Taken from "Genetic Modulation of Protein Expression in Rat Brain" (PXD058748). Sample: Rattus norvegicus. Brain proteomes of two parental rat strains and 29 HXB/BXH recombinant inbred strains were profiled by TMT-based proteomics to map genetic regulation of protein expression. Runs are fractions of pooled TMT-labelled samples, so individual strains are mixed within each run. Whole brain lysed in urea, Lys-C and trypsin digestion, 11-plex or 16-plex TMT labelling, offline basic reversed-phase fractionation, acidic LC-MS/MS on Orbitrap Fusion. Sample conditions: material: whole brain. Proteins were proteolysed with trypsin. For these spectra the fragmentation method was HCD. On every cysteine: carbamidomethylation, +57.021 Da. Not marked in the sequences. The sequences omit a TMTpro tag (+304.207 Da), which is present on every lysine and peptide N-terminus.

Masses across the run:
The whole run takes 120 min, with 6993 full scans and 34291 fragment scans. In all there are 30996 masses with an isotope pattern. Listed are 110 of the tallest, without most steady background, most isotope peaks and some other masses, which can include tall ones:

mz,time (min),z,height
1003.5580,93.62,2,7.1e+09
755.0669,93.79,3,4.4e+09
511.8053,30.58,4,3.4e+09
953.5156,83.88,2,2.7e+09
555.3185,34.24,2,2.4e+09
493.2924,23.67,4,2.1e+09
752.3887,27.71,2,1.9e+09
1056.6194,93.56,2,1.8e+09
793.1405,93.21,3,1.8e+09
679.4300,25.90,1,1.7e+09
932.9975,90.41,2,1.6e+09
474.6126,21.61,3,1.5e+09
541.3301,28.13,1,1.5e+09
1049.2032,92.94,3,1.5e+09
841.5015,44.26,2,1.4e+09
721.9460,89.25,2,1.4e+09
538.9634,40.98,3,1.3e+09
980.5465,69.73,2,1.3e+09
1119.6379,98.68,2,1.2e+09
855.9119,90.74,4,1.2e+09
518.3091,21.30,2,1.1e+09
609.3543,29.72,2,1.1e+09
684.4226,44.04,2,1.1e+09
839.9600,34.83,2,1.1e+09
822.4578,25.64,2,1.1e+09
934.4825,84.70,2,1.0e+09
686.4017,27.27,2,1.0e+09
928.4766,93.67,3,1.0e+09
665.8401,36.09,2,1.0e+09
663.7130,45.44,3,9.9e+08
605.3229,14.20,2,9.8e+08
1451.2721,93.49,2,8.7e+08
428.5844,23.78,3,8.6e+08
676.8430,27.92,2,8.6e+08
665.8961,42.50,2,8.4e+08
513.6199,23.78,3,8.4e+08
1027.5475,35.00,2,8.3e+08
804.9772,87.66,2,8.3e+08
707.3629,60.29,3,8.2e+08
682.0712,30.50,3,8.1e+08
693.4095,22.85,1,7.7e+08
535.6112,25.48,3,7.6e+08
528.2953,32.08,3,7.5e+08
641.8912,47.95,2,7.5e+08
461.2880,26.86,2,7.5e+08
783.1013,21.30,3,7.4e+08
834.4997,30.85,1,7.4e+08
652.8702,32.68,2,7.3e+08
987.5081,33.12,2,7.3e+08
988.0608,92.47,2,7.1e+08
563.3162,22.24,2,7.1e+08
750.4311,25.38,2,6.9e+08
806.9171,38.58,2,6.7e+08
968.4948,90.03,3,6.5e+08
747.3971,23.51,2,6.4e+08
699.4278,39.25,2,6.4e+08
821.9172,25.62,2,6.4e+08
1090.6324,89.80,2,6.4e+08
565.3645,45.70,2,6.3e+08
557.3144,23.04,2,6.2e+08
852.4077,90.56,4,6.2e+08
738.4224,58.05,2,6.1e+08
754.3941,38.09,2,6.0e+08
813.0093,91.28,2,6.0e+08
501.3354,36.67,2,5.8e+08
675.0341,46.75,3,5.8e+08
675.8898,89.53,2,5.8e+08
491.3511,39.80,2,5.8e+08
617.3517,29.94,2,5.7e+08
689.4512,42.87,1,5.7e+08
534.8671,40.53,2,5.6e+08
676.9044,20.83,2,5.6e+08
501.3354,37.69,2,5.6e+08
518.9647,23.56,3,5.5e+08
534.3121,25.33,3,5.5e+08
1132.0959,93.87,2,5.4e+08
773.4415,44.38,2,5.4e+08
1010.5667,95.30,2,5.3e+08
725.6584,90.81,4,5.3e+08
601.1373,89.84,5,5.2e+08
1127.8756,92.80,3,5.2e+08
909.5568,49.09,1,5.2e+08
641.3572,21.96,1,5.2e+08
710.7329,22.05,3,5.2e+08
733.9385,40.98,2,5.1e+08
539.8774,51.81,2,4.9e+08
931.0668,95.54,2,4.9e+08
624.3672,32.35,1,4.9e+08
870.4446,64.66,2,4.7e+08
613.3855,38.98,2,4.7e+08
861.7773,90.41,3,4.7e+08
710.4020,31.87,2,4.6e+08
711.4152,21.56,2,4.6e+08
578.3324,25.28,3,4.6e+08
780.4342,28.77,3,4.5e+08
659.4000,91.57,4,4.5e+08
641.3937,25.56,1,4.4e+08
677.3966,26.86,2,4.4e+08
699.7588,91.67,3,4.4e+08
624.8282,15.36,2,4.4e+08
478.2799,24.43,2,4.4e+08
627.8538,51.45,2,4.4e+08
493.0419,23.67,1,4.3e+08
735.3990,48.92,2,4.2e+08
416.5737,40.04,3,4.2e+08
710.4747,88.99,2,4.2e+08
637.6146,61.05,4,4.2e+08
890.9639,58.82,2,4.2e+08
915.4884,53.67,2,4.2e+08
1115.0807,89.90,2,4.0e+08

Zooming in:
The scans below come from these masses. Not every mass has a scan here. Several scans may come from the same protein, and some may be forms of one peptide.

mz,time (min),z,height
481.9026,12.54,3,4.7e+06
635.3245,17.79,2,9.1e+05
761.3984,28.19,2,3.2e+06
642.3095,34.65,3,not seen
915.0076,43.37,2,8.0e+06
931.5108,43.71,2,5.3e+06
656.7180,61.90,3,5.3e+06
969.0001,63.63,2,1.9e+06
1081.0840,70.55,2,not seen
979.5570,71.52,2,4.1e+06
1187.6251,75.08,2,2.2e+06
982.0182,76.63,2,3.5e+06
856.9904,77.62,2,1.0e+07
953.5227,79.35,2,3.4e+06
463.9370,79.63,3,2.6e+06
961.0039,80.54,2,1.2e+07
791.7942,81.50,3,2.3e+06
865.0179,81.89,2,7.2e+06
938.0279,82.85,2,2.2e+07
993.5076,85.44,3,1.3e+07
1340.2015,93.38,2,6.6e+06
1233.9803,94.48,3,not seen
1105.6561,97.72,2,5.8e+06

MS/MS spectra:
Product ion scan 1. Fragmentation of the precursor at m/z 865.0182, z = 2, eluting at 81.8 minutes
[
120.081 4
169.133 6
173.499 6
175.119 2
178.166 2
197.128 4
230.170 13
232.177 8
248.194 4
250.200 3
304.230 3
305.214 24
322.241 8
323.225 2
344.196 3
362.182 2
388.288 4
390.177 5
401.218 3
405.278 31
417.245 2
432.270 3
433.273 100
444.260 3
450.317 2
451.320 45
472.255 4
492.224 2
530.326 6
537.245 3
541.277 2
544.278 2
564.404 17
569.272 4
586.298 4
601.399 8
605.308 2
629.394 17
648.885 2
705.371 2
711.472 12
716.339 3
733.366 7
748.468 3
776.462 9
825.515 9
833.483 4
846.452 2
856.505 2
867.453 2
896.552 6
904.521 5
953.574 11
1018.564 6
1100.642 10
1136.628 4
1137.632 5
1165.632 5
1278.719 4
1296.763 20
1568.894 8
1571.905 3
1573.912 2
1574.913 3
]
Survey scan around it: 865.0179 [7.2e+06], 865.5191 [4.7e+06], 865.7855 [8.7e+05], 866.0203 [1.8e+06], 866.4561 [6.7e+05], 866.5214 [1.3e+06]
Rank 1: QPVFGANFIK
P(correct): 0.99
Protein: WW domain-binding protein 2 (Wbp2, Q8R478)
Annotated peaks: y1 = 451.32, y2 = 564.40, y3 = 711.47, y4 = 825.52, y5 = 896.55, y6 = 953.57, y7 = 1100.64, y9 = 1296.76, y9 2+ = 648.89, b1 = 433.27, b2 = 530.33, b3 = 629.39, b4 = 776.46, b5 = 833.48, b6 = 904.52, b7 = 1018.56, b8 = 1165.63, b9 = 1278.72, a1 = 405.28, a3 = 601.40, a4 = 748.47, a8 = 1137.63, p-NH3 2+ = 856.51, int PV-CO = 169.13, int PV = 197.13, int PVF = 344.20, int FGAN = 390.18, int PVFG = 401.22, int PVFGA = 472.26, int PVFGAN = 586.30, imm. F = 120.08, whole tag = 305.21

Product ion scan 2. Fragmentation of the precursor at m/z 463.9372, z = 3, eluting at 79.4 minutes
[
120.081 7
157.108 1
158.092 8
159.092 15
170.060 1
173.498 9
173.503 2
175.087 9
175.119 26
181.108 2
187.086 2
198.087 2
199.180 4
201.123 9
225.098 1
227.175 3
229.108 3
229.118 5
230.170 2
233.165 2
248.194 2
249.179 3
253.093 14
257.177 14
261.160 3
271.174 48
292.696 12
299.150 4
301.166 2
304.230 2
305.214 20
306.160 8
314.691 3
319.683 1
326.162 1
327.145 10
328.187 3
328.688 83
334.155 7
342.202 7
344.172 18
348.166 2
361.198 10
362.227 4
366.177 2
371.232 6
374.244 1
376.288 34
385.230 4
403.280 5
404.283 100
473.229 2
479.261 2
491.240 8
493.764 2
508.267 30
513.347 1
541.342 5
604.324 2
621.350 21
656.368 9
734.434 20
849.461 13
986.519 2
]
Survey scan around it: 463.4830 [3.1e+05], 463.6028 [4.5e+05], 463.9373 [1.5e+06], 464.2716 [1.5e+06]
Rank 1: VHDLIFWR
P(correct): 0.99
Protein: Reticulon-3 (Rtn3, Q6RJR6)
Annotated peaks: y1 = 175.12, y2 = 361.20, y3 = 508.27, y4 = 621.35, y5 = 734.43, y6 = 849.46, y7 = 986.52, y7 2+ = 493.76, b1 = 404.28, b2 = 541.34, b2 2+ = 271.17, b3 = 656.37, b3 2+ = 328.69, b4 2+ = 385.23, y1-H2O = 157.11, y1-NH3 = 158.09, y2-NH3 = 344.17, y3-NH3 = 491.24, y4-NH3 = 604.32, b3-H2O 2+ = 319.68, a1 = 376.29, a2 = 513.35, int LI-CO = 199.18, int DL-CO = 201.12, int HD-CO = 225.10, int LI = 227.18, int DL = 229.12, int IF-CO = 233.17, int HD = 253.09, int IF = 261.16, int FW-CO = 306.16, int FW = 334.16, int DLI = 342.20, int HDL = 366.18, int LIF = 374.24, int HDLI = 479.26, imm. F = 120.08, imm. W = 159.09, whole tag = 305.21

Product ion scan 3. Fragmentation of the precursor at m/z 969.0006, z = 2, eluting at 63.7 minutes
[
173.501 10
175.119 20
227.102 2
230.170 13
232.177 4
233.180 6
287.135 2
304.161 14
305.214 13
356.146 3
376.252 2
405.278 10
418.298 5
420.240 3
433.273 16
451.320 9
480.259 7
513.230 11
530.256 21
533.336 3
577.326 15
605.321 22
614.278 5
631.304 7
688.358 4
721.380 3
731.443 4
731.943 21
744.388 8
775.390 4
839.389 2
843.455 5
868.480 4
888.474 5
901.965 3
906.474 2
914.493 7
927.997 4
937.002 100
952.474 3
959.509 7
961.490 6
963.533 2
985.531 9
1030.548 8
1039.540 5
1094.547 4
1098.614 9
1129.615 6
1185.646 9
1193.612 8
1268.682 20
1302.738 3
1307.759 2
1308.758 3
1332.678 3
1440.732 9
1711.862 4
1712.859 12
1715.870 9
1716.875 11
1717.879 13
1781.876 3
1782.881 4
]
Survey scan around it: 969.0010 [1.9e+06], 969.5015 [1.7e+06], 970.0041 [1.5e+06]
Rank 1: QGDM(ox)SLAAVLTPEER
P(correct): 0.99
Protein: RCG25289 (Epm2aip1, A6I3J2)
Annotated peaks: y1 = 175.12, y2 = 304.16, y4 = 530.26, y5 = 631.30, y6 = 744.39, y7 = 843.46, y8 = 914.49, y9 = 985.53, y10 = 1098.61, y11 = 1185.65, y12 = 1332.68, b1 = 433.27, b3 = 605.32, b5 = 839.39, b6 = 952.47, b8 = 1094.55, b9 = 1193.61, y2-NH3 = 287.14, y4-NH3 = 513.23, y5-NH3 = 614.28, y12-CH4SO = 1268.68, y14-CH4SO = 1440.73, b4-CH4SO = 688.36, b5-CH4SO = 775.39, b6-CH4SO = 888.47, b7-CH4SO = 959.51, b8-CH4SO = 1030.55, b9-CH4SO = 1129.62, a1 = 405.28, a3 = 577.33, p-CH4SO 2+ = 937.00, int PEE = 356.15, whole tag = 305.21

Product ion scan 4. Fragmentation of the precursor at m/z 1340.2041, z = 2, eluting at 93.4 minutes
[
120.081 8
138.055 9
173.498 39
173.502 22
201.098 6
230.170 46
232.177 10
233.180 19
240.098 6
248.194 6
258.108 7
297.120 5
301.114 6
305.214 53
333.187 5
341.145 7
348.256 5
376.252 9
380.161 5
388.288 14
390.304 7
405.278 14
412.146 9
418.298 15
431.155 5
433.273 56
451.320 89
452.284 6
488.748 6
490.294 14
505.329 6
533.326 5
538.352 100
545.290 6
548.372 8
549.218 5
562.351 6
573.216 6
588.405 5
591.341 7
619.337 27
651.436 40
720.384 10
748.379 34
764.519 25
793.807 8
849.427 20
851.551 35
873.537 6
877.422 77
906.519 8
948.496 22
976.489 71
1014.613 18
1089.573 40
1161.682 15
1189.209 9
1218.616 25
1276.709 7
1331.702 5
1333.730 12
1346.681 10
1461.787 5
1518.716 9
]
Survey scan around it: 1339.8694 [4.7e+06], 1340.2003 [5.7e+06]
Rank 1: QGEEEVLEQGDFYSLLSK
P(correct): 0.99
Protein: Peptidylglycine alpha-amidating monooxygenase (Pam, P14925)
Annotated peaks: y1 = 451.32, y2 = 538.35, y3 = 651.44, y4 = 764.52, y5 = 851.55, y6 = 1014.61, y7 = 1161.68, y8 = 1276.71, y9 = 1333.73, y10 = 1461.79, b1 = 433.27, b2 = 490.29, b3 = 619.34, b4 = 748.38, b5 = 877.42, b6 = 976.49, b7 = 1089.57, b8 = 1218.62, b9 = 1346.68, b11 = 1518.72, a1 = 405.28, a3 = 591.34, a4 = 720.38, a5 = 849.43, a6 = 948.50, int EQ-H2O = 240.10, int EQ = 258.11, int QGD = 301.11, imm. F = 120.08, whole tag = 305.21

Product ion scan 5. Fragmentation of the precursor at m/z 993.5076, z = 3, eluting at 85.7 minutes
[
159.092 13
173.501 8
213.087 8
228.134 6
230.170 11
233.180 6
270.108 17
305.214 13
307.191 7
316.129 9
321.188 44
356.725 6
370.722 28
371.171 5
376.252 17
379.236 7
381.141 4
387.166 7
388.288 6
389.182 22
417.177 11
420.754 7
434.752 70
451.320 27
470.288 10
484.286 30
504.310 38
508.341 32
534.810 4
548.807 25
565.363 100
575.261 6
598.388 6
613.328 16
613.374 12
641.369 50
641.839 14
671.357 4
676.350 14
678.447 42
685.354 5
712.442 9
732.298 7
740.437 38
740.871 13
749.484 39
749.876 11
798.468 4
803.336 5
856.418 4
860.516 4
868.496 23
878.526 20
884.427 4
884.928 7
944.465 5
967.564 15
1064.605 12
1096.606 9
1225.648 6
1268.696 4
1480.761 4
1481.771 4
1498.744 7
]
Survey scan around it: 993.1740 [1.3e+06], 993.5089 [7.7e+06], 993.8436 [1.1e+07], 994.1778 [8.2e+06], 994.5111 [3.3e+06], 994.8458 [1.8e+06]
Rank 1: AQHVQVEEGSEPDGFWEALGGK
P(correct): 0.99
Protein: Gelsolin (Gsn, A0A8I5ZZX4)
Annotated peaks: y1 = 451.32, y2 = 508.34, y3 = 565.36, y4 = 678.45, y5 = 749.48, y6 = 878.53, y7 = 1064.61, y9 = 1268.70, b1 = 376.25, b2 = 504.31, b3 = 641.37, b3 2+ = 321.19, b4 = 740.44, b4 2+ = 370.72, b5 = 868.50, b5 2+ = 434.75, b6 = 967.56, b6 2+ = 484.29, b7 = 1096.61, b7 2+ = 548.81, b8 = 1225.65, b8 2+ = 613.33, b9 2+ = 641.84, b10 2+ = 685.35, b11 = 1498.74, b11 2+ = 749.88, b14 2+ = 884.43, y6-H2O = 860.52, b10-H2O 2+ = 676.35, b11-H2O 2+ = 740.87, a3 = 613.37, a4 = 712.44, int PD = 213.09, int VQ = 228.13, int PDG = 270.11, int WE = 316.13, int WEA = 387.17, int PDGF = 417.18, int PDGFWE = 732.30, imm. W = 159.09, whole tag = 305.21, b14 2+ 13C = 884.93

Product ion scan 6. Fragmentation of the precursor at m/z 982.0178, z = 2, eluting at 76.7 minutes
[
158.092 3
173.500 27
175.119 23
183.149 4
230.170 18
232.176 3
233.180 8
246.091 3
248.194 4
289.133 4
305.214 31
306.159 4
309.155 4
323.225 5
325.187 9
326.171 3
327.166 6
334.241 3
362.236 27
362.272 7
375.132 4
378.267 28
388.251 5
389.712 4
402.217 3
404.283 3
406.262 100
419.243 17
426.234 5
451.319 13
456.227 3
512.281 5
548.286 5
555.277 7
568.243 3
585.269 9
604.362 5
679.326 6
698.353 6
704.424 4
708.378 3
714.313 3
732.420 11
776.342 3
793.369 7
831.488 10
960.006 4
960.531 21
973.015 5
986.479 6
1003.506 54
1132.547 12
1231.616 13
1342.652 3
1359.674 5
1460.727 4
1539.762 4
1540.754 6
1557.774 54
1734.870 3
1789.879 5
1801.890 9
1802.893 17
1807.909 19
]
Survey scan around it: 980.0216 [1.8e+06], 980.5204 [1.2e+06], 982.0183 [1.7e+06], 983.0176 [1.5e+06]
Rank 1: TPTQVEPLNMEIMR
P(correct): 0.99
Protein: ATP-binding cassette, subfamily A (ABC1), member 8a (Abca8a, D3ZCF8)
Annotated peaks: y1 = 175.12, y2 = 306.16, y3 = 419.24, y4 = 548.29, y5 = 679.33, y6 = 793.37, y8 = 1003.51, y9 = 1132.55, y10 = 1231.62, y11 = 1359.67, y12 = 1460.73, y13 = 1557.77, b1 = 406.26, b3 = 604.36, b4 = 732.42, b5 = 831.49, b6 = 960.53, y1-NH3 = 158.09, y2-NH3 = 289.13, y3-NH3 = 402.22, y6-NH3 = 776.34, y8-NH3 = 986.48, y11-NH3 = 1342.65, y13-H2O = 1539.76, y13-NH3 = 1540.75, a1 = 378.27, a4 = 704.42, p-H2O 2+ = 973.02, int NM = 246.09, int PTQ-H2O = 309.16, int PLN = 325.19, int VEP = 326.17, int PTQ = 327.17, int NME = 375.13, int PTQV = 426.23, int PLNM = 456.23, int PTQVE = 555.28, int PLNME = 585.27, int PLNMEI = 698.35, whole tag = 305.21

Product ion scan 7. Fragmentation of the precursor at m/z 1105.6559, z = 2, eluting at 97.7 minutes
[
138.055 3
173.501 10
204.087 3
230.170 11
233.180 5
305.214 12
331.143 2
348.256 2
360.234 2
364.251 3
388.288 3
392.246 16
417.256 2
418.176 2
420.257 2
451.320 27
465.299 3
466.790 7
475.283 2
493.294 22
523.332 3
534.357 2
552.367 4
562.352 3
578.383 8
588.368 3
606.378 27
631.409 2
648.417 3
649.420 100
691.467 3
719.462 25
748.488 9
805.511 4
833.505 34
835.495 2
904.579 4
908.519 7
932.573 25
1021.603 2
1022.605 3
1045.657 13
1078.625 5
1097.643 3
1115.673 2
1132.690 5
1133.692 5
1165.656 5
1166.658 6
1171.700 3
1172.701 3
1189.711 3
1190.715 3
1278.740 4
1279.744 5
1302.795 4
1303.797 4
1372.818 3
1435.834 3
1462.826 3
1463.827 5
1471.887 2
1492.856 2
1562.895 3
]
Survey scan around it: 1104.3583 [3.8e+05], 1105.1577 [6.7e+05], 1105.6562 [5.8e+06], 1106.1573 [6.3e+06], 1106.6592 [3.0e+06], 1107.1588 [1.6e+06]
Rank 1: STLLNVLSGLCVPTK
P(correct): 0.99
Protein: ATP-binding cassette, subfamily A (ABC1), member 8a (Abca8a, D3ZCF8)
Annotated peaks: y1 = 451.32, y2 = 552.37, y3 = 649.42, y4 = 748.49, y5 = 908.52, y6 = 1021.60, y7 = 1078.63, y8 = 1165.66, y9 = 1278.74, b1 = 392.25, b2 = 493.29, b3 = 606.38, b4 = 719.46, b5 = 833.51, b6 = 932.57, b7 = 1045.66, b8 = 1132.69, b9 = 1189.71, b10 = 1302.80, b11 = 1462.83, y2-H2O = 534.36, y3-H2O = 631.41, b2-H2O = 475.28, b3-H2O = 588.37, b9-H2O = 1171.70, a1 = 364.25, a2 = 465.30, a3 = 578.38, a4 = 691.47, a5 = 805.51, a6 = 904.58, int GLC = 331.14, int SGLC = 418.18, whole tag = 305.21, y6 13C = 1022.61, b8 13C = 1133.69, y8 13C = 1166.66, b9-H2O 13C = 1172.70, b9 13C = 1190.72, y9 13C = 1279.74, b10 13C = 1303.80, b11 13C = 1463.83

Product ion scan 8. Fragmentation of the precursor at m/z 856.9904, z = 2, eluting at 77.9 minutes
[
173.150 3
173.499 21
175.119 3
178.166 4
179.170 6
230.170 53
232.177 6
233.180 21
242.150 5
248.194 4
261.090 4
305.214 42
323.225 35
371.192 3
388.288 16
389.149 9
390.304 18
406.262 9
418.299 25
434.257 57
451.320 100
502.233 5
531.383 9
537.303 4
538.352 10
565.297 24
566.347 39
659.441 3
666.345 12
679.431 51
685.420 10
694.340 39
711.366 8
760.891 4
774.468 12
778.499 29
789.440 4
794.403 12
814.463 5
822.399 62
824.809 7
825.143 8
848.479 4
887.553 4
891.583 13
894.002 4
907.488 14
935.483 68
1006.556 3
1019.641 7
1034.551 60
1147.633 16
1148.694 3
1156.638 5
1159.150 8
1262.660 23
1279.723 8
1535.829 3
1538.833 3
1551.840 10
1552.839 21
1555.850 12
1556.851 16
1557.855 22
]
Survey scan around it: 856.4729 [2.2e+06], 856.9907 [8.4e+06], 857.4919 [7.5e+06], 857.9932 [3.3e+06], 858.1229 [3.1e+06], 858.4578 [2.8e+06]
Rank 1: EMEQLVLDK
P(correct): 0.99
Protein: Synapse-associated protein 1 (Syap1, A6K2N4)
Annotated peaks: y1 = 451.32, y2 = 566.35, y3 = 679.43, y4 = 778.50, y5 = 891.58, y6 = 1019.64, y7 = 1148.69, y8 = 1279.72, b1 = 434.26, b2 = 565.30, b3 = 694.34, b4 = 822.40, b5 = 935.48, b6 = 1034.55, b7 = 1147.63, b8 = 1262.66, a1 = 406.26, a2 = 537.30, a3 = 666.35, a4 = 794.40, a5 = 907.49, a6 = 1006.56, p-NH3 2+ = 848.48, int QL = 242.15, int ME = 261.09, int EQL = 371.19, int MEQ = 389.15, int MEQL = 502.23, whole tag = 305.21

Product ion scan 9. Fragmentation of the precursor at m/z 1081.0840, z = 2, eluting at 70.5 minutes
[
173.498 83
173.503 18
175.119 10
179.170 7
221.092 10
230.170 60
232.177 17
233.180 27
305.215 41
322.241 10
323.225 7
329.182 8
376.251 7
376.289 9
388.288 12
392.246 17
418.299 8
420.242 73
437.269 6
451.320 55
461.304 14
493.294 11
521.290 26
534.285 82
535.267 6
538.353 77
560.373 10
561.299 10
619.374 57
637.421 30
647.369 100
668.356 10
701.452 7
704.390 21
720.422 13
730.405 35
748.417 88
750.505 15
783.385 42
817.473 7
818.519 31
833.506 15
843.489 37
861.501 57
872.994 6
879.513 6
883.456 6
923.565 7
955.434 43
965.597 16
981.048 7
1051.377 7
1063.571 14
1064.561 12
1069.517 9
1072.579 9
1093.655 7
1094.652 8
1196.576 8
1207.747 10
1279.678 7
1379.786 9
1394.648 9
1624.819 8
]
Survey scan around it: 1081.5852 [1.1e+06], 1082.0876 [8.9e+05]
Rank 1: SEFDGDLQSQLVSK
P(correct): 0.99
Protein: RCR-type E3 ubiquitin transferase (Mycbp2, A0A8I6A2N3)
Annotated peaks: y1 = 451.32, y2 = 538.35, y3 = 637.42, y4 = 750.51, y6 = 965.60, y7 = 1093.66, b1 = 392.25, b2 = 521.29, b3 = 668.36, b4 = 783.39, b6 = 955.43, b8 = 1196.58, b10-NH3 = 1394.65, a2 = 493.29, p-NH3 2+ = 1072.58, int LQS = 329.18, whole tag = 305.22, y7 13C = 1094.65

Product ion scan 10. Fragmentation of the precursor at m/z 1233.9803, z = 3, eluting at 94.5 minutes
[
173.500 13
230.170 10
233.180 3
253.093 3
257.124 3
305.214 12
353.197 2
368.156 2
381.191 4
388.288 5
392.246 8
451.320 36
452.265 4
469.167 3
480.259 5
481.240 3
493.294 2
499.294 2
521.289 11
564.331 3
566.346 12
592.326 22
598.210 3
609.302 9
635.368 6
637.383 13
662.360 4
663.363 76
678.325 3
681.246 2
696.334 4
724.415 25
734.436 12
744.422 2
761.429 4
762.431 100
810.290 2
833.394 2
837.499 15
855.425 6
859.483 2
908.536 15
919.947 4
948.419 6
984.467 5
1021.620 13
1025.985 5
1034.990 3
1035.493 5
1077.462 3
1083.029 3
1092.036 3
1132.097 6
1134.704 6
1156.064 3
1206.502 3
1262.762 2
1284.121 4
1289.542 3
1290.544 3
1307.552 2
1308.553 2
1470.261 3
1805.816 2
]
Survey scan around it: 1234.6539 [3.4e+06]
Rank 1: SEAAVPPWVESHDEETIQQQILALSADK
P(correct): 0.99
Protein: Synapse-associated protein 1 (Syap1, A6K2N4)
Annotated peaks: y1 = 451.32, y2 = 566.35, y3 = 637.38, y4 = 724.42, y5 = 837.50, y6 = 908.54, y7 = 1021.62, y8 = 1134.70, y9 = 1262.76, b1 = 392.25, b2 = 521.29, b3 = 592.33, b4 = 663.36, b5 = 762.43, b6 = 859.48, b13 2+ = 855.43, b14 2+ = 919.95, b15 2+ = 984.47, b16 2+ = 1034.99, b5-H2O = 744.42, b16-H2O 2+ = 1025.99, a2 = 493.29, a3 = 564.33, a4 = 635.37, a5 = 734.44, int HD = 253.09, int QQ = 257.12, int PPW = 381.19, int ESHD = 469.17, int VPPW = 480.26, int PPWVE = 609.30, int PPWVES = 696.33, whole tag = 305.21, b16 2+ 13C = 1035.49

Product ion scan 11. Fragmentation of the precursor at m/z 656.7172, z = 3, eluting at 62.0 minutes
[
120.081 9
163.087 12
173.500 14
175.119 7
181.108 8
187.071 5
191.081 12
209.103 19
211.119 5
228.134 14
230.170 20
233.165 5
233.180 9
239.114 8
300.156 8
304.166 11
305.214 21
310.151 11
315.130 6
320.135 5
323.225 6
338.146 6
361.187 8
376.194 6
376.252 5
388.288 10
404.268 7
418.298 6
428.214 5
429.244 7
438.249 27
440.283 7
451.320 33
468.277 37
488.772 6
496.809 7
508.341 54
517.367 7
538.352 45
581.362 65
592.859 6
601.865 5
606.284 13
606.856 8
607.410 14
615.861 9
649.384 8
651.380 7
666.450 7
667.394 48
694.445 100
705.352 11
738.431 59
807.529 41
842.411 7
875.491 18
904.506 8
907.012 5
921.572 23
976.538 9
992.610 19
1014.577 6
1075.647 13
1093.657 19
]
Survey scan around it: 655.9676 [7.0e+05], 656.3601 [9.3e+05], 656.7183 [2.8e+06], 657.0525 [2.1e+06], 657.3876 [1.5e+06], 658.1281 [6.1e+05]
Rank 1: YLILNATHAESK
P(correct): 0.99
Protein: 14-3-3 protein beta/alpha (Ywhab, P35213)
Annotated peaks: y1 = 451.32, y2 = 538.35, y3 = 667.39, y4 = 738.43, y5 = 875.49, y5 2+ = 438.25, y6 = 976.54, y6 2+ = 488.77, b1 = 468.28, b2 = 581.36, b3 = 694.45, b4 = 807.53, b5 = 921.57, b6 = 992.61, b7 = 1093.66, b8 2+ = 615.86, b9 2+ = 651.38, y3-H2O = 649.38, y5-H2O 2+ = 429.24, b7-H2O = 1075.65, b8-H2O 2+ = 606.86, a1 = 440.28, a3 = 666.45, int HA-CO = 181.11, int HA = 209.10, int TH-CO = 211.12, int LN = 228.13, int TH = 239.11, int ATH = 310.15, int HAE-H2O = 320.14, int HAE = 338.15, whole tag = 305.21

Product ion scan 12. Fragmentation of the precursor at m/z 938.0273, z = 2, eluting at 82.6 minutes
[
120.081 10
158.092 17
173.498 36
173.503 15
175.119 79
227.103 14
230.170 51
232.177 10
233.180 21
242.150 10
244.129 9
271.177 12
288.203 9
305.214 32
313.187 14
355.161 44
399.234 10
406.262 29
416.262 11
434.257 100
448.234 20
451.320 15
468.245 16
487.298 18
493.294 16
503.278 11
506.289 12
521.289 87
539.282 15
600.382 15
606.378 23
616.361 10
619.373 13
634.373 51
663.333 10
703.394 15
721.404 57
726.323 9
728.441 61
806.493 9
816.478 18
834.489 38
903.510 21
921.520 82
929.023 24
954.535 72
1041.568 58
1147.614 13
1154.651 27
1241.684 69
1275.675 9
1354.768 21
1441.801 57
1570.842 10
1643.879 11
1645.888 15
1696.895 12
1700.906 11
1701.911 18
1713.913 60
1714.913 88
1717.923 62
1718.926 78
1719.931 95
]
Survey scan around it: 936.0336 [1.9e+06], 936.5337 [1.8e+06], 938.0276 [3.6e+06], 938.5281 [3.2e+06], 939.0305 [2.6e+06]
Rank 1: ESISLSPEQLAQLR
P(correct): 0.99
Protein: Carbonic anhydrase 1 (Ca1, B0BNN3)
Annotated peaks: y1 = 175.12, y2 = 288.20, y3 = 416.26, y4 = 487.30, y5 = 600.38, y6 = 728.44, y8 = 954.54, y9 = 1041.57, y10 = 1154.65, y11 = 1241.68, y12 = 1354.77, y13 = 1441.80, b1 = 434.26, b2 = 521.29, b3 = 634.37, b4 = 721.40, b5 = 834.49, b6 = 921.52, b8 = 1147.61, b9 = 1275.68, y1-NH3 = 158.09, y2-NH3 = 271.18, y3-NH3 = 399.23, b2-H2O = 503.28, b3-H2O = 616.36, b4-H2O = 703.39, b5-H2O = 816.48, b6-H2O = 903.51, a1 = 406.26, a2 = 493.29, a3 = 606.38, a5 = 806.49, p-H2O 2+ = 929.02, int PE = 227.10, int QL = 242.15, int QLA = 313.19, int PEQ = 355.16, int PEQL = 468.25, int PEQLA = 539.28, whole tag = 305.21

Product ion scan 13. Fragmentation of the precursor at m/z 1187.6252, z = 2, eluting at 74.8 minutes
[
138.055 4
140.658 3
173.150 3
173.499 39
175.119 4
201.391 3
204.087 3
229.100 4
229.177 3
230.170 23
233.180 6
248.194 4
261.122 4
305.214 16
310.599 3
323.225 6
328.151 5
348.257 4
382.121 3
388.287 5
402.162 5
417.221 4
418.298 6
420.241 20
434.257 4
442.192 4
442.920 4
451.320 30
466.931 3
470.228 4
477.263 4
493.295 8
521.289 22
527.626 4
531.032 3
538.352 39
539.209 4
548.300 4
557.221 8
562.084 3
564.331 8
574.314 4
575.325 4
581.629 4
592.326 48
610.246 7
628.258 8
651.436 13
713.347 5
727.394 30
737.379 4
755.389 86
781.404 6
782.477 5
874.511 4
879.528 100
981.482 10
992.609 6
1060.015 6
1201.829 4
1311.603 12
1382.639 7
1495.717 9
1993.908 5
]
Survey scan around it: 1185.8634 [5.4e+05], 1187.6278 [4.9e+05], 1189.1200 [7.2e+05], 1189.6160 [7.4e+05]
Rank 1: DTAYPETNDAIPMISK
P(correct): 0.99
Protein: Structural maintenance of chromosomes protein 3 (Smc3, P97690)
Annotated peaks: y1 = 451.32, y2 = 538.35, y3 = 651.44, y4 = 782.48, y5 = 879.53, y6 = 992.61, b1 = 420.24, b2 = 521.29, b3 = 592.33, b4 = 755.39, b6 = 981.48, b9 = 1311.60, b10 = 1382.64, b11 = 1495.72, b3-H2O = 574.31, b4-H2O = 737.38, a2 = 493.30, a3 = 564.33, a4 = 727.39, int PM = 229.10, int YP = 261.12, int PET = 328.15, int TNDA = 402.16, int PETN = 442.19, int PETND = 557.22, int PETNDA = 628.26, whole tag = 305.21

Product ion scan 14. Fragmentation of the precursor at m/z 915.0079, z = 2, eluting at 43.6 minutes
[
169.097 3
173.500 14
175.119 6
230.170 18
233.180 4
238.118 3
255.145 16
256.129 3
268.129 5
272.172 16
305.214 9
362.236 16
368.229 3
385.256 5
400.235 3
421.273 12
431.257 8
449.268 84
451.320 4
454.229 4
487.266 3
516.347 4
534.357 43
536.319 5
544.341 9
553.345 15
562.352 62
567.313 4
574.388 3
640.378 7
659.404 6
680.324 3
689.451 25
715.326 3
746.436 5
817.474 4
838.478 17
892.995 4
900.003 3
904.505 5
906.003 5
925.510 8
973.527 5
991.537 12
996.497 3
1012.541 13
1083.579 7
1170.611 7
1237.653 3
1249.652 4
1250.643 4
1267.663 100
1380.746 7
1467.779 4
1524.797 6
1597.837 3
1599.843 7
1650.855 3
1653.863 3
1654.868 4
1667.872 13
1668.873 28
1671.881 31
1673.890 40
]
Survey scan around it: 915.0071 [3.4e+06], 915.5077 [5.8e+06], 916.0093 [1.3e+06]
Rank 1: GSIPSASSPTSPALPR
P(correct): 0.99
Protein: SH3 and multiple ankyrin repeat domains protein 1 (Shank1, Q9WV48)
Annotated peaks: y1 = 175.12, y2 = 272.17, y3 = 385.26, y5 = 553.35, y6 = 640.38, y8 = 838.48, y9 = 925.51, y10 = 1012.54, y11 = 1083.58, y12 = 1170.61, y13 = 1267.66, y14 = 1380.75, y15 = 1467.78, b1 = 362.24, b2 = 449.27, b3 = 562.35, b4 = 659.40, b5 = 746.44, b6 = 817.47, b7 = 904.51, b8 = 991.54, y2-NH3 = 255.15, y3-NH3 = 368.23, y5-NH3 = 536.32, y13-H2O = 1249.65, y13-NH3 = 1250.64, b2-H2O = 431.26, b3-H2O = 544.34, b8-H2O = 973.53, a2 = 421.27, a3 = 534.36, p-H2O 2+ = 906.00, int PA = 169.10, int PSA-H2O = 238.12, int PSA = 256.13, int PTSPA = 454.23, int PTSPAL = 567.31, whole tag = 305.21

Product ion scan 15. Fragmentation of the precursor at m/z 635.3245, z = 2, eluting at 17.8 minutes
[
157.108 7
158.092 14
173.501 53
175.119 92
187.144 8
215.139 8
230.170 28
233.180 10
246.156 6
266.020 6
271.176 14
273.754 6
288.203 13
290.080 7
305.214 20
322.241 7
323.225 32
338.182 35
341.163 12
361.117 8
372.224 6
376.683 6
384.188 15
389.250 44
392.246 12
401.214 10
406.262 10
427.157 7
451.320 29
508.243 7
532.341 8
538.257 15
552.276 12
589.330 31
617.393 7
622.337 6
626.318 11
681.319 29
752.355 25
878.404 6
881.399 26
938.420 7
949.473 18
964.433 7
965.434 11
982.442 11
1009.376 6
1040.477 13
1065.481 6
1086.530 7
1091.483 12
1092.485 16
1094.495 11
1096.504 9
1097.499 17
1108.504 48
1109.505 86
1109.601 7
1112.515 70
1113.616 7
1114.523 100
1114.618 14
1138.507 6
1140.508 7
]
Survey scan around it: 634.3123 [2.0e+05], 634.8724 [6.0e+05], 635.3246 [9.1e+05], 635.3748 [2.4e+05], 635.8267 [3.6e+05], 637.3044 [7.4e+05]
Rank 1: SCEAETLR
P(correct): 0.99
Protein: RCR-type E3 ubiquitin transferase (Mycbp2, A0A8I6A2N3)
Annotated peaks: y1 = 175.12, y2 = 288.20, y3 = 389.25, y5 = 589.33, y7 = 878.40, b1 = 392.25, b2 = 552.28, b3 = 681.32, b4 = 752.36, b5 = 881.40, b6 = 982.44, y1-H2O = 157.11, y1-NH3 = 158.09, y2-NH3 = 271.18, y3-NH3 = 372.22, b6-H2O = 964.43, p-H2O 2+ = 626.32, int CEA = 361.12, whole tag = 305.21

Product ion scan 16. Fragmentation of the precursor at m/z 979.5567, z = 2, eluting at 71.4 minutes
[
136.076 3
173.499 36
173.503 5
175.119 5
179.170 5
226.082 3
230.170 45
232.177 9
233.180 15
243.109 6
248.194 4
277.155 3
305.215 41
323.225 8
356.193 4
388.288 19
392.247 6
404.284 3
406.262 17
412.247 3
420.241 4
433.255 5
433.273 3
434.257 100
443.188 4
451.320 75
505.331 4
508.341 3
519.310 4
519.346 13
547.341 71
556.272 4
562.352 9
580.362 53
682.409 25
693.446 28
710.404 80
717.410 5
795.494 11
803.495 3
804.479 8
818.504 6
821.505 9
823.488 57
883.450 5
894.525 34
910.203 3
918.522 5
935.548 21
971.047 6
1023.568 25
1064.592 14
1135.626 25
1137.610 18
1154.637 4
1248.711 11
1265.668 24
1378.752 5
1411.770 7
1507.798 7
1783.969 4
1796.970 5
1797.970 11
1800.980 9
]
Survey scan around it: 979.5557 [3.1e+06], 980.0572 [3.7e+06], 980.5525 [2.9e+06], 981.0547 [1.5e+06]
Rank 1: ELYLAENQIEK
P(correct): 0.99
Protein: Leucine rich repeat containing 40 (Lrrc40, A0A8I6GL58)
Annotated peaks: y1 = 451.32, y2 = 580.36, y3 = 693.45, y4 = 821.51, y5 = 935.55, y6 = 1064.59, y7 = 1135.63, y8 = 1248.71, y9 = 1411.77, b1 = 434.26, b2 = 547.34, b3 = 710.40, b4 = 823.49, b5 = 894.53, b6 = 1023.57, b7 = 1137.61, b8 = 1265.67, b9 = 1378.75, b10 = 1507.80, y2-H2O = 562.35, y4-H2O = 803.50, y4-NH3 = 804.48, y5-NH3 = 918.52, a1 = 406.26, a2 = 519.35, a3 = 682.41, a4 = 795.49, p-NH3 2+ = 971.05, int NQ = 243.11, int LY = 277.16, int NQI = 356.19, int AENQ = 443.19, imm. Y = 136.08, whole tag = 305.22

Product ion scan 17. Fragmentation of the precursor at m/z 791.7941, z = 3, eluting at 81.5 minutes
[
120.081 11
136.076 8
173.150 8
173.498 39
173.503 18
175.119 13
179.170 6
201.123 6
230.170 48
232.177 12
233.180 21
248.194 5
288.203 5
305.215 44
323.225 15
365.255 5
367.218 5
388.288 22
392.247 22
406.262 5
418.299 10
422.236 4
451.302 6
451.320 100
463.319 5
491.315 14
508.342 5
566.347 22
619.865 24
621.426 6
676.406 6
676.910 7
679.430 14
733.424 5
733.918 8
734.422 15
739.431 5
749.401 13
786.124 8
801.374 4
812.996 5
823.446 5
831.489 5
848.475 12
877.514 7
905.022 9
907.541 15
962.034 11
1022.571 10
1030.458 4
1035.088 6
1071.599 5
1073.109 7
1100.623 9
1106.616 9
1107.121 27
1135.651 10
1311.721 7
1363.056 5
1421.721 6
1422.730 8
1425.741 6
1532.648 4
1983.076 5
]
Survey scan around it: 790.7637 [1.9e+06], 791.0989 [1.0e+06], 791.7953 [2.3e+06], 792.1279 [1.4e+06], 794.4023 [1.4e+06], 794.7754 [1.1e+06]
Rank 1: SVEEGKIDDILDK
P(correct): 0.99
Protein: Synapse-associated protein 1 (Syap1, A6K2N4)
Annotated peaks: y1 = 451.32, y2 = 566.35, y3 = 679.43, y5 = 907.54, y6 = 1022.57, y7 = 1135.65, y9 2+ = 813.00, y10 2+ = 877.51, b1 = 392.25, b2 = 491.32, b4 = 749.40, b6 2+ = 619.87, b7 2+ = 676.41, b8 2+ = 733.92, b12 2+ = 962.03, a2 = 463.32, p-NH3 3+ = 786.12, whole tag = 305.22, b7 2+ 13C = 676.91

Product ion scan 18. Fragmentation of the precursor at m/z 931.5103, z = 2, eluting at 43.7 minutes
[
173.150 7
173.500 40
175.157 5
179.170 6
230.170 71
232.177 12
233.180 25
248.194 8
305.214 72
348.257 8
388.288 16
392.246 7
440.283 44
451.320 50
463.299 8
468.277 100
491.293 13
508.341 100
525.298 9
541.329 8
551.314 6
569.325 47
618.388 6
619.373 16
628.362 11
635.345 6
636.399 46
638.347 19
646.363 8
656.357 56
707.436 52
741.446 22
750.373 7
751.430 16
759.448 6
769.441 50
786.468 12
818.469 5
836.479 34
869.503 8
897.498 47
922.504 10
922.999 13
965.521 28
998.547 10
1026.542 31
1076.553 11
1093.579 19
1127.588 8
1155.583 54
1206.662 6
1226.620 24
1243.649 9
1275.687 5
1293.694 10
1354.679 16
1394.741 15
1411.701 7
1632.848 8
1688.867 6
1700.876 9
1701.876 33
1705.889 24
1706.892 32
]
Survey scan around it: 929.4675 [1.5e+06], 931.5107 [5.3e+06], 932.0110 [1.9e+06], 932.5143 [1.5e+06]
Rank 1: YTSLQEEAQGK
P(correct): 0.99
Protein: Kinesin-like protein (Kif3a, A0A8I6AP89)
Annotated peaks: y1 = 451.32, y2 = 508.34, y3 = 636.40, y4 = 707.44, y5 = 836.48, y6 = 965.52, y7 = 1093.58, y8 = 1206.66, y9 = 1293.69, y10 = 1394.74, b1 = 468.28, b2 = 569.33, b3 = 656.36, b4 = 769.44, b5 = 897.50, b6 = 1026.54, b7 = 1155.58, b8 = 1226.62, b9 = 1354.68, b10 = 1411.70, y3-H2O = 618.39, y3-NH3 = 619.37, y5-H2O = 818.47, y7-NH3 = 1076.55, y9-H2O = 1275.69, b2-H2O = 551.31, b3-H2O = 638.35, b4-H2O = 751.43, a1 = 440.28, a2 = 541.33, a3 = 628.36, a4 = 741.45, a5 = 869.50, a6 = 998.55, a7 = 1127.59, p-H2O 2+ = 922.50, p-NH3 2+ = 923.00, whole tag = 305.21

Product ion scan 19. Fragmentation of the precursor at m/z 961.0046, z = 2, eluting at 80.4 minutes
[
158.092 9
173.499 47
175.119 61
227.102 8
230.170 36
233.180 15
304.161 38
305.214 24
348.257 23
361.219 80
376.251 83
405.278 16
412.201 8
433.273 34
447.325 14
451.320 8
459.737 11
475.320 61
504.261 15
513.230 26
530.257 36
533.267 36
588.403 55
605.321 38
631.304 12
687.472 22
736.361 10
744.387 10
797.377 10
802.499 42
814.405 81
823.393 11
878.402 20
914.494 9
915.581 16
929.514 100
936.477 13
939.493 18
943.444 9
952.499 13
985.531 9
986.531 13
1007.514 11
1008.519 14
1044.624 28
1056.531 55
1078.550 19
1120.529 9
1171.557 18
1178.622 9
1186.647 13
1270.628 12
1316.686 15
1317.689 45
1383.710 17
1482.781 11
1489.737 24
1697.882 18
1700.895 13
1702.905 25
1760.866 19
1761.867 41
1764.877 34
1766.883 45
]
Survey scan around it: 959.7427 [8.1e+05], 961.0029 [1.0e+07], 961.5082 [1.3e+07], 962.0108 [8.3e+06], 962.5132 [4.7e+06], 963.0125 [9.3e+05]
Against scan 3, this peptide measures about 15.99 Da lighter. Recurring here: that scan's b3, y1, y2, y4, y5, y6, y8 and y9. Moved by the same mass: scan 3's b5 to 823.39, b6 to 936.48, b8 to 1078.55, y12 to 1316.69.
Rank 1: QGDMSLAAVLTPEER
P(correct): 0.99
Protein: RCG25289 (Epm2aip1, A6I3J2)
Annotated peaks: y1 = 175.12, y2 = 304.16, y4 = 530.26, y5 = 631.30, y6 = 744.39, y8 = 914.49, y9 = 985.53, y12 = 1316.69, b1 = 433.27, b3 = 605.32, b4 = 736.36, b5 = 823.39, b6 = 936.48, b7 = 1007.51, b8 = 1078.55, y1-NH3 = 158.09, y4-NH3 = 513.23, a1 = 405.28, p-NH3 2+ = 952.50, whole tag = 305.21
Another precursor seems to contribute: AVLVDLEPGTM(ox)DSVR/2 at m/z 961.51, with y3 = 361.22, b2 = 475.32, b3 = 588.40, b4 = 687.47, b5 = 802.50, y8 = 878.40, b6 = 915.58, b7 = 1044.62, y10 = 1120.53

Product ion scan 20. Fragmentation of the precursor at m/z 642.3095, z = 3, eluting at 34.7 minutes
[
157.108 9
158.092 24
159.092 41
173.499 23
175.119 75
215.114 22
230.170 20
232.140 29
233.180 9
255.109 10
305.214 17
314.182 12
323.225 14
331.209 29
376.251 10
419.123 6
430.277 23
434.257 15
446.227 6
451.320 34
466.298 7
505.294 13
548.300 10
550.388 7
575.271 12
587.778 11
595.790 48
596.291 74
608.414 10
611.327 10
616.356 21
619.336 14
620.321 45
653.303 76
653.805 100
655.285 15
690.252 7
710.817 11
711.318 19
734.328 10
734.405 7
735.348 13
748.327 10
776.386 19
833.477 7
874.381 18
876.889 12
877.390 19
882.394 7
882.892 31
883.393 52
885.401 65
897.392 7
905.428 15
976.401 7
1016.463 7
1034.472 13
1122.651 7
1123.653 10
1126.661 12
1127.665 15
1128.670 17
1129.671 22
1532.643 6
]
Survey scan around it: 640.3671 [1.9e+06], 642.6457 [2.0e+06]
Rank 1: AEDDREECWVVGR
P(correct): 0.99
Protein: Valine--tRNA ligase, mitochondrial (Vars2, Q6MG21)
Annotated peaks: y1 = 175.12, y2 = 232.14, y3 = 331.21, y4 = 430.28, y5 = 616.36, y6 = 776.39, y7 = 905.43, y8 = 1034.47, y9 2+ = 595.79, y10 2+ = 653.30, y11 2+ = 710.82, b1 = 376.25, b2 = 505.29, b3 = 620.32, b4 = 735.35, b5 2+ = 446.23, b7 2+ = 575.27, b8 2+ = 655.29, b9 2+ = 748.33, y1-H2O = 157.11, y1-NH3 = 158.09, y2-NH3 = 215.11, y3-NH3 = 314.18, y8-H2O = 1016.46, y12-NH3 = 1532.64, int EEC = 419.12, imm. W = 159.09, whole tag = 305.21, y10 2+ 13C = 653.81

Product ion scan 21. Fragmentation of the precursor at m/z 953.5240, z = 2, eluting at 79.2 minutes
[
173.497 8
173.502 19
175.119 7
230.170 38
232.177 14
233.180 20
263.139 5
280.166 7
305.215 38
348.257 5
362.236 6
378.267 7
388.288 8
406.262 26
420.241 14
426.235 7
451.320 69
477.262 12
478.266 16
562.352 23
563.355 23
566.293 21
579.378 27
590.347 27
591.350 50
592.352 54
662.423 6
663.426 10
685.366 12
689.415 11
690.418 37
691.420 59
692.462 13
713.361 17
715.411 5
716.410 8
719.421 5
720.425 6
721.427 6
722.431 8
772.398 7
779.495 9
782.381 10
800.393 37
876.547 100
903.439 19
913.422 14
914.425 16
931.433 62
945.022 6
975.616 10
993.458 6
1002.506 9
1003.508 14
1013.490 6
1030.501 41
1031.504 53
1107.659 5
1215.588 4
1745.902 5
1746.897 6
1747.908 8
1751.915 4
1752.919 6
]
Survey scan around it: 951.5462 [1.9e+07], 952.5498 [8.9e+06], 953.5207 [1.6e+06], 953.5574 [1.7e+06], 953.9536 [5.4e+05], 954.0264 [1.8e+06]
Rank 1: TCFSMVPSLQK
P(correct): 0.99
Protein: Isochorismatase domain containing 2A (Isoc2a, A0A8I6GL72)
Annotated peaks: y1 = 451.32, y2 = 579.38, y3 = 692.46, y4 = 779.50, y5 = 876.55, y6 = 975.62, b1 = 406.26, b2 = 566.29, b3 = 713.36, b4 = 800.39, b5 = 931.43, b6 = 1030.50, y2-NH3 = 562.35, b4-H2O = 782.38, b5-H2O = 913.42, a1 = 378.27, a3 = 685.37, a4 = 772.40, a5 = 903.44, a6 = 1002.51, int PSLQ = 426.24, whole tag = 305.22, b5-H2O 13C = 914.43

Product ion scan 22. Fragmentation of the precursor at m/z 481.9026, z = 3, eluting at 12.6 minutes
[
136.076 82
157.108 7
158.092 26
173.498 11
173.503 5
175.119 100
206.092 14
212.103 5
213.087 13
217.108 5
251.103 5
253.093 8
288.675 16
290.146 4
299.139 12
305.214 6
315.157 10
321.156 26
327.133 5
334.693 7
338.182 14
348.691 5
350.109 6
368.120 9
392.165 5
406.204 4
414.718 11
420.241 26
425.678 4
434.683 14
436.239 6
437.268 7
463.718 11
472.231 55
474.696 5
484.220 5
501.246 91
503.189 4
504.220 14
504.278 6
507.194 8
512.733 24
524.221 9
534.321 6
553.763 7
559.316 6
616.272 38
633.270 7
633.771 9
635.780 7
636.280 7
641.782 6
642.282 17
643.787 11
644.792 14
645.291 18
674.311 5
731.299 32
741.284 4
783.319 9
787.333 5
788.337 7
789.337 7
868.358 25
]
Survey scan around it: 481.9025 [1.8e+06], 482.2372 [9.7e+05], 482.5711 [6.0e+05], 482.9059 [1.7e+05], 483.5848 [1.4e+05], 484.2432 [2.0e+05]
Rank 1: DRHDDYYR
P(correct): 0.99
Protein: Cleavage and polyadenylation specificity factor subunit 6 (Cpsf6, A6IGS9)
Annotated peaks: y1 = 175.12, y2 = 338.18, y3 = 501.25, y4 = 616.27, y5 = 731.30, y6 = 868.36, y6 2+ = 434.68, y7 2+ = 512.73, b1 = 420.24, b2 2+ = 288.68, b4 2+ = 414.72, b5 2+ = 472.23, b6 2+ = 553.76, y1-H2O = 157.11, y1-NH3 = 158.09, y2-NH3 = 321.16, y3-NH3 = 484.22, y6-H2O 2+ = 425.68, y7-NH3 2+ = 504.22, b2-NH3 = 559.32, b3-NH3 2+ = 348.69, b4-NH3 2+ = 406.20, b5-NH3 2+ = 463.72, int HD = 253.09, int YY-CO = 299.14, int YY = 327.13, int HDD = 368.12, int RHDD = 524.22, imm. Y = 136.08, whole tag = 305.21

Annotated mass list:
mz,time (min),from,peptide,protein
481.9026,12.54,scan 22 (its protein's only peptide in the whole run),DRHDDYYR,Cpsf6 (rests on one peptide)
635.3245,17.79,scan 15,SCEAETLR,Mycbp2
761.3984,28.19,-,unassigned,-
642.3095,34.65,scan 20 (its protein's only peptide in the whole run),AEDDREECWVVGR,Vars2 (rests on one peptide)
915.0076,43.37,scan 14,GSIPSASSPTSPALPR,Shank1
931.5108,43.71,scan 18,YTSLQEEAQGK,Kif3a
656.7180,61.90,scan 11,YLILNATHAESK,Ywhab
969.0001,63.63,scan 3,QGDM(ox)SLAAVLTPEER,Epm2aip1
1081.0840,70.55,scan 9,SEFDGDLQSQLVSK,Mycbp2
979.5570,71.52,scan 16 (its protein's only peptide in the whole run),ELYLAENQIEK,Lrrc40 (rests on one peptide)
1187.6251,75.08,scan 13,DTAYPETNDAIPMISK,Smc3
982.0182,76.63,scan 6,TPTQVEPLNMEIMR,Abca8a
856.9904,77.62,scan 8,EMEQLVLDK,Syap1
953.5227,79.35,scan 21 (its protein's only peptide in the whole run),TCFSMVPSLQK,Isoc2a (rests on one peptide)
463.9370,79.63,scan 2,VHDLIFWR,Rtn3
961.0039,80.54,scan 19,QGDMSLAAVLTPEER,Epm2aip1
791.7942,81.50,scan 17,SVEEGKIDDILDK,Syap1
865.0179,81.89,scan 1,QPVFGANFIK,Wbp2
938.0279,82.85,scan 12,ESISLSPEQLAQLR,Ca1
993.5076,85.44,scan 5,AQHVQVEEGSEPDGFWEALGGK,Gsn
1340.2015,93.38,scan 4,QGEEEVLEQGDFYSLLSK,Pam
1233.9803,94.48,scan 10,SEAAVPPWVESHDEETIQQQILALSADK,Syap1
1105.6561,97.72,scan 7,STLLNVLSGLCVPTK,Abca8a

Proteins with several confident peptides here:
- Scans 6 and 7: 2 peptides of ATP-binding cassette, subfamily A (ABC1), member 8a (Abca8a, D3ZCF8). These scans cover residues 529-543 and 1524-1537 of its 1624 residues.
- Scans 8, 10 and 17: 3 peptides of Synapse-associated protein 1 (Syap1, A6K2N4). These scans cover residues 95-107, 129-156 and 302-310 of its 360 residues.
- Scans 9 and 15: 2 peptides of RCR-type E3 ubiquitin transferase (Mycbp2, A0A8I6A2N3). These scans cover residues 1998-2011 and 4083-4090 of its 4865 residues.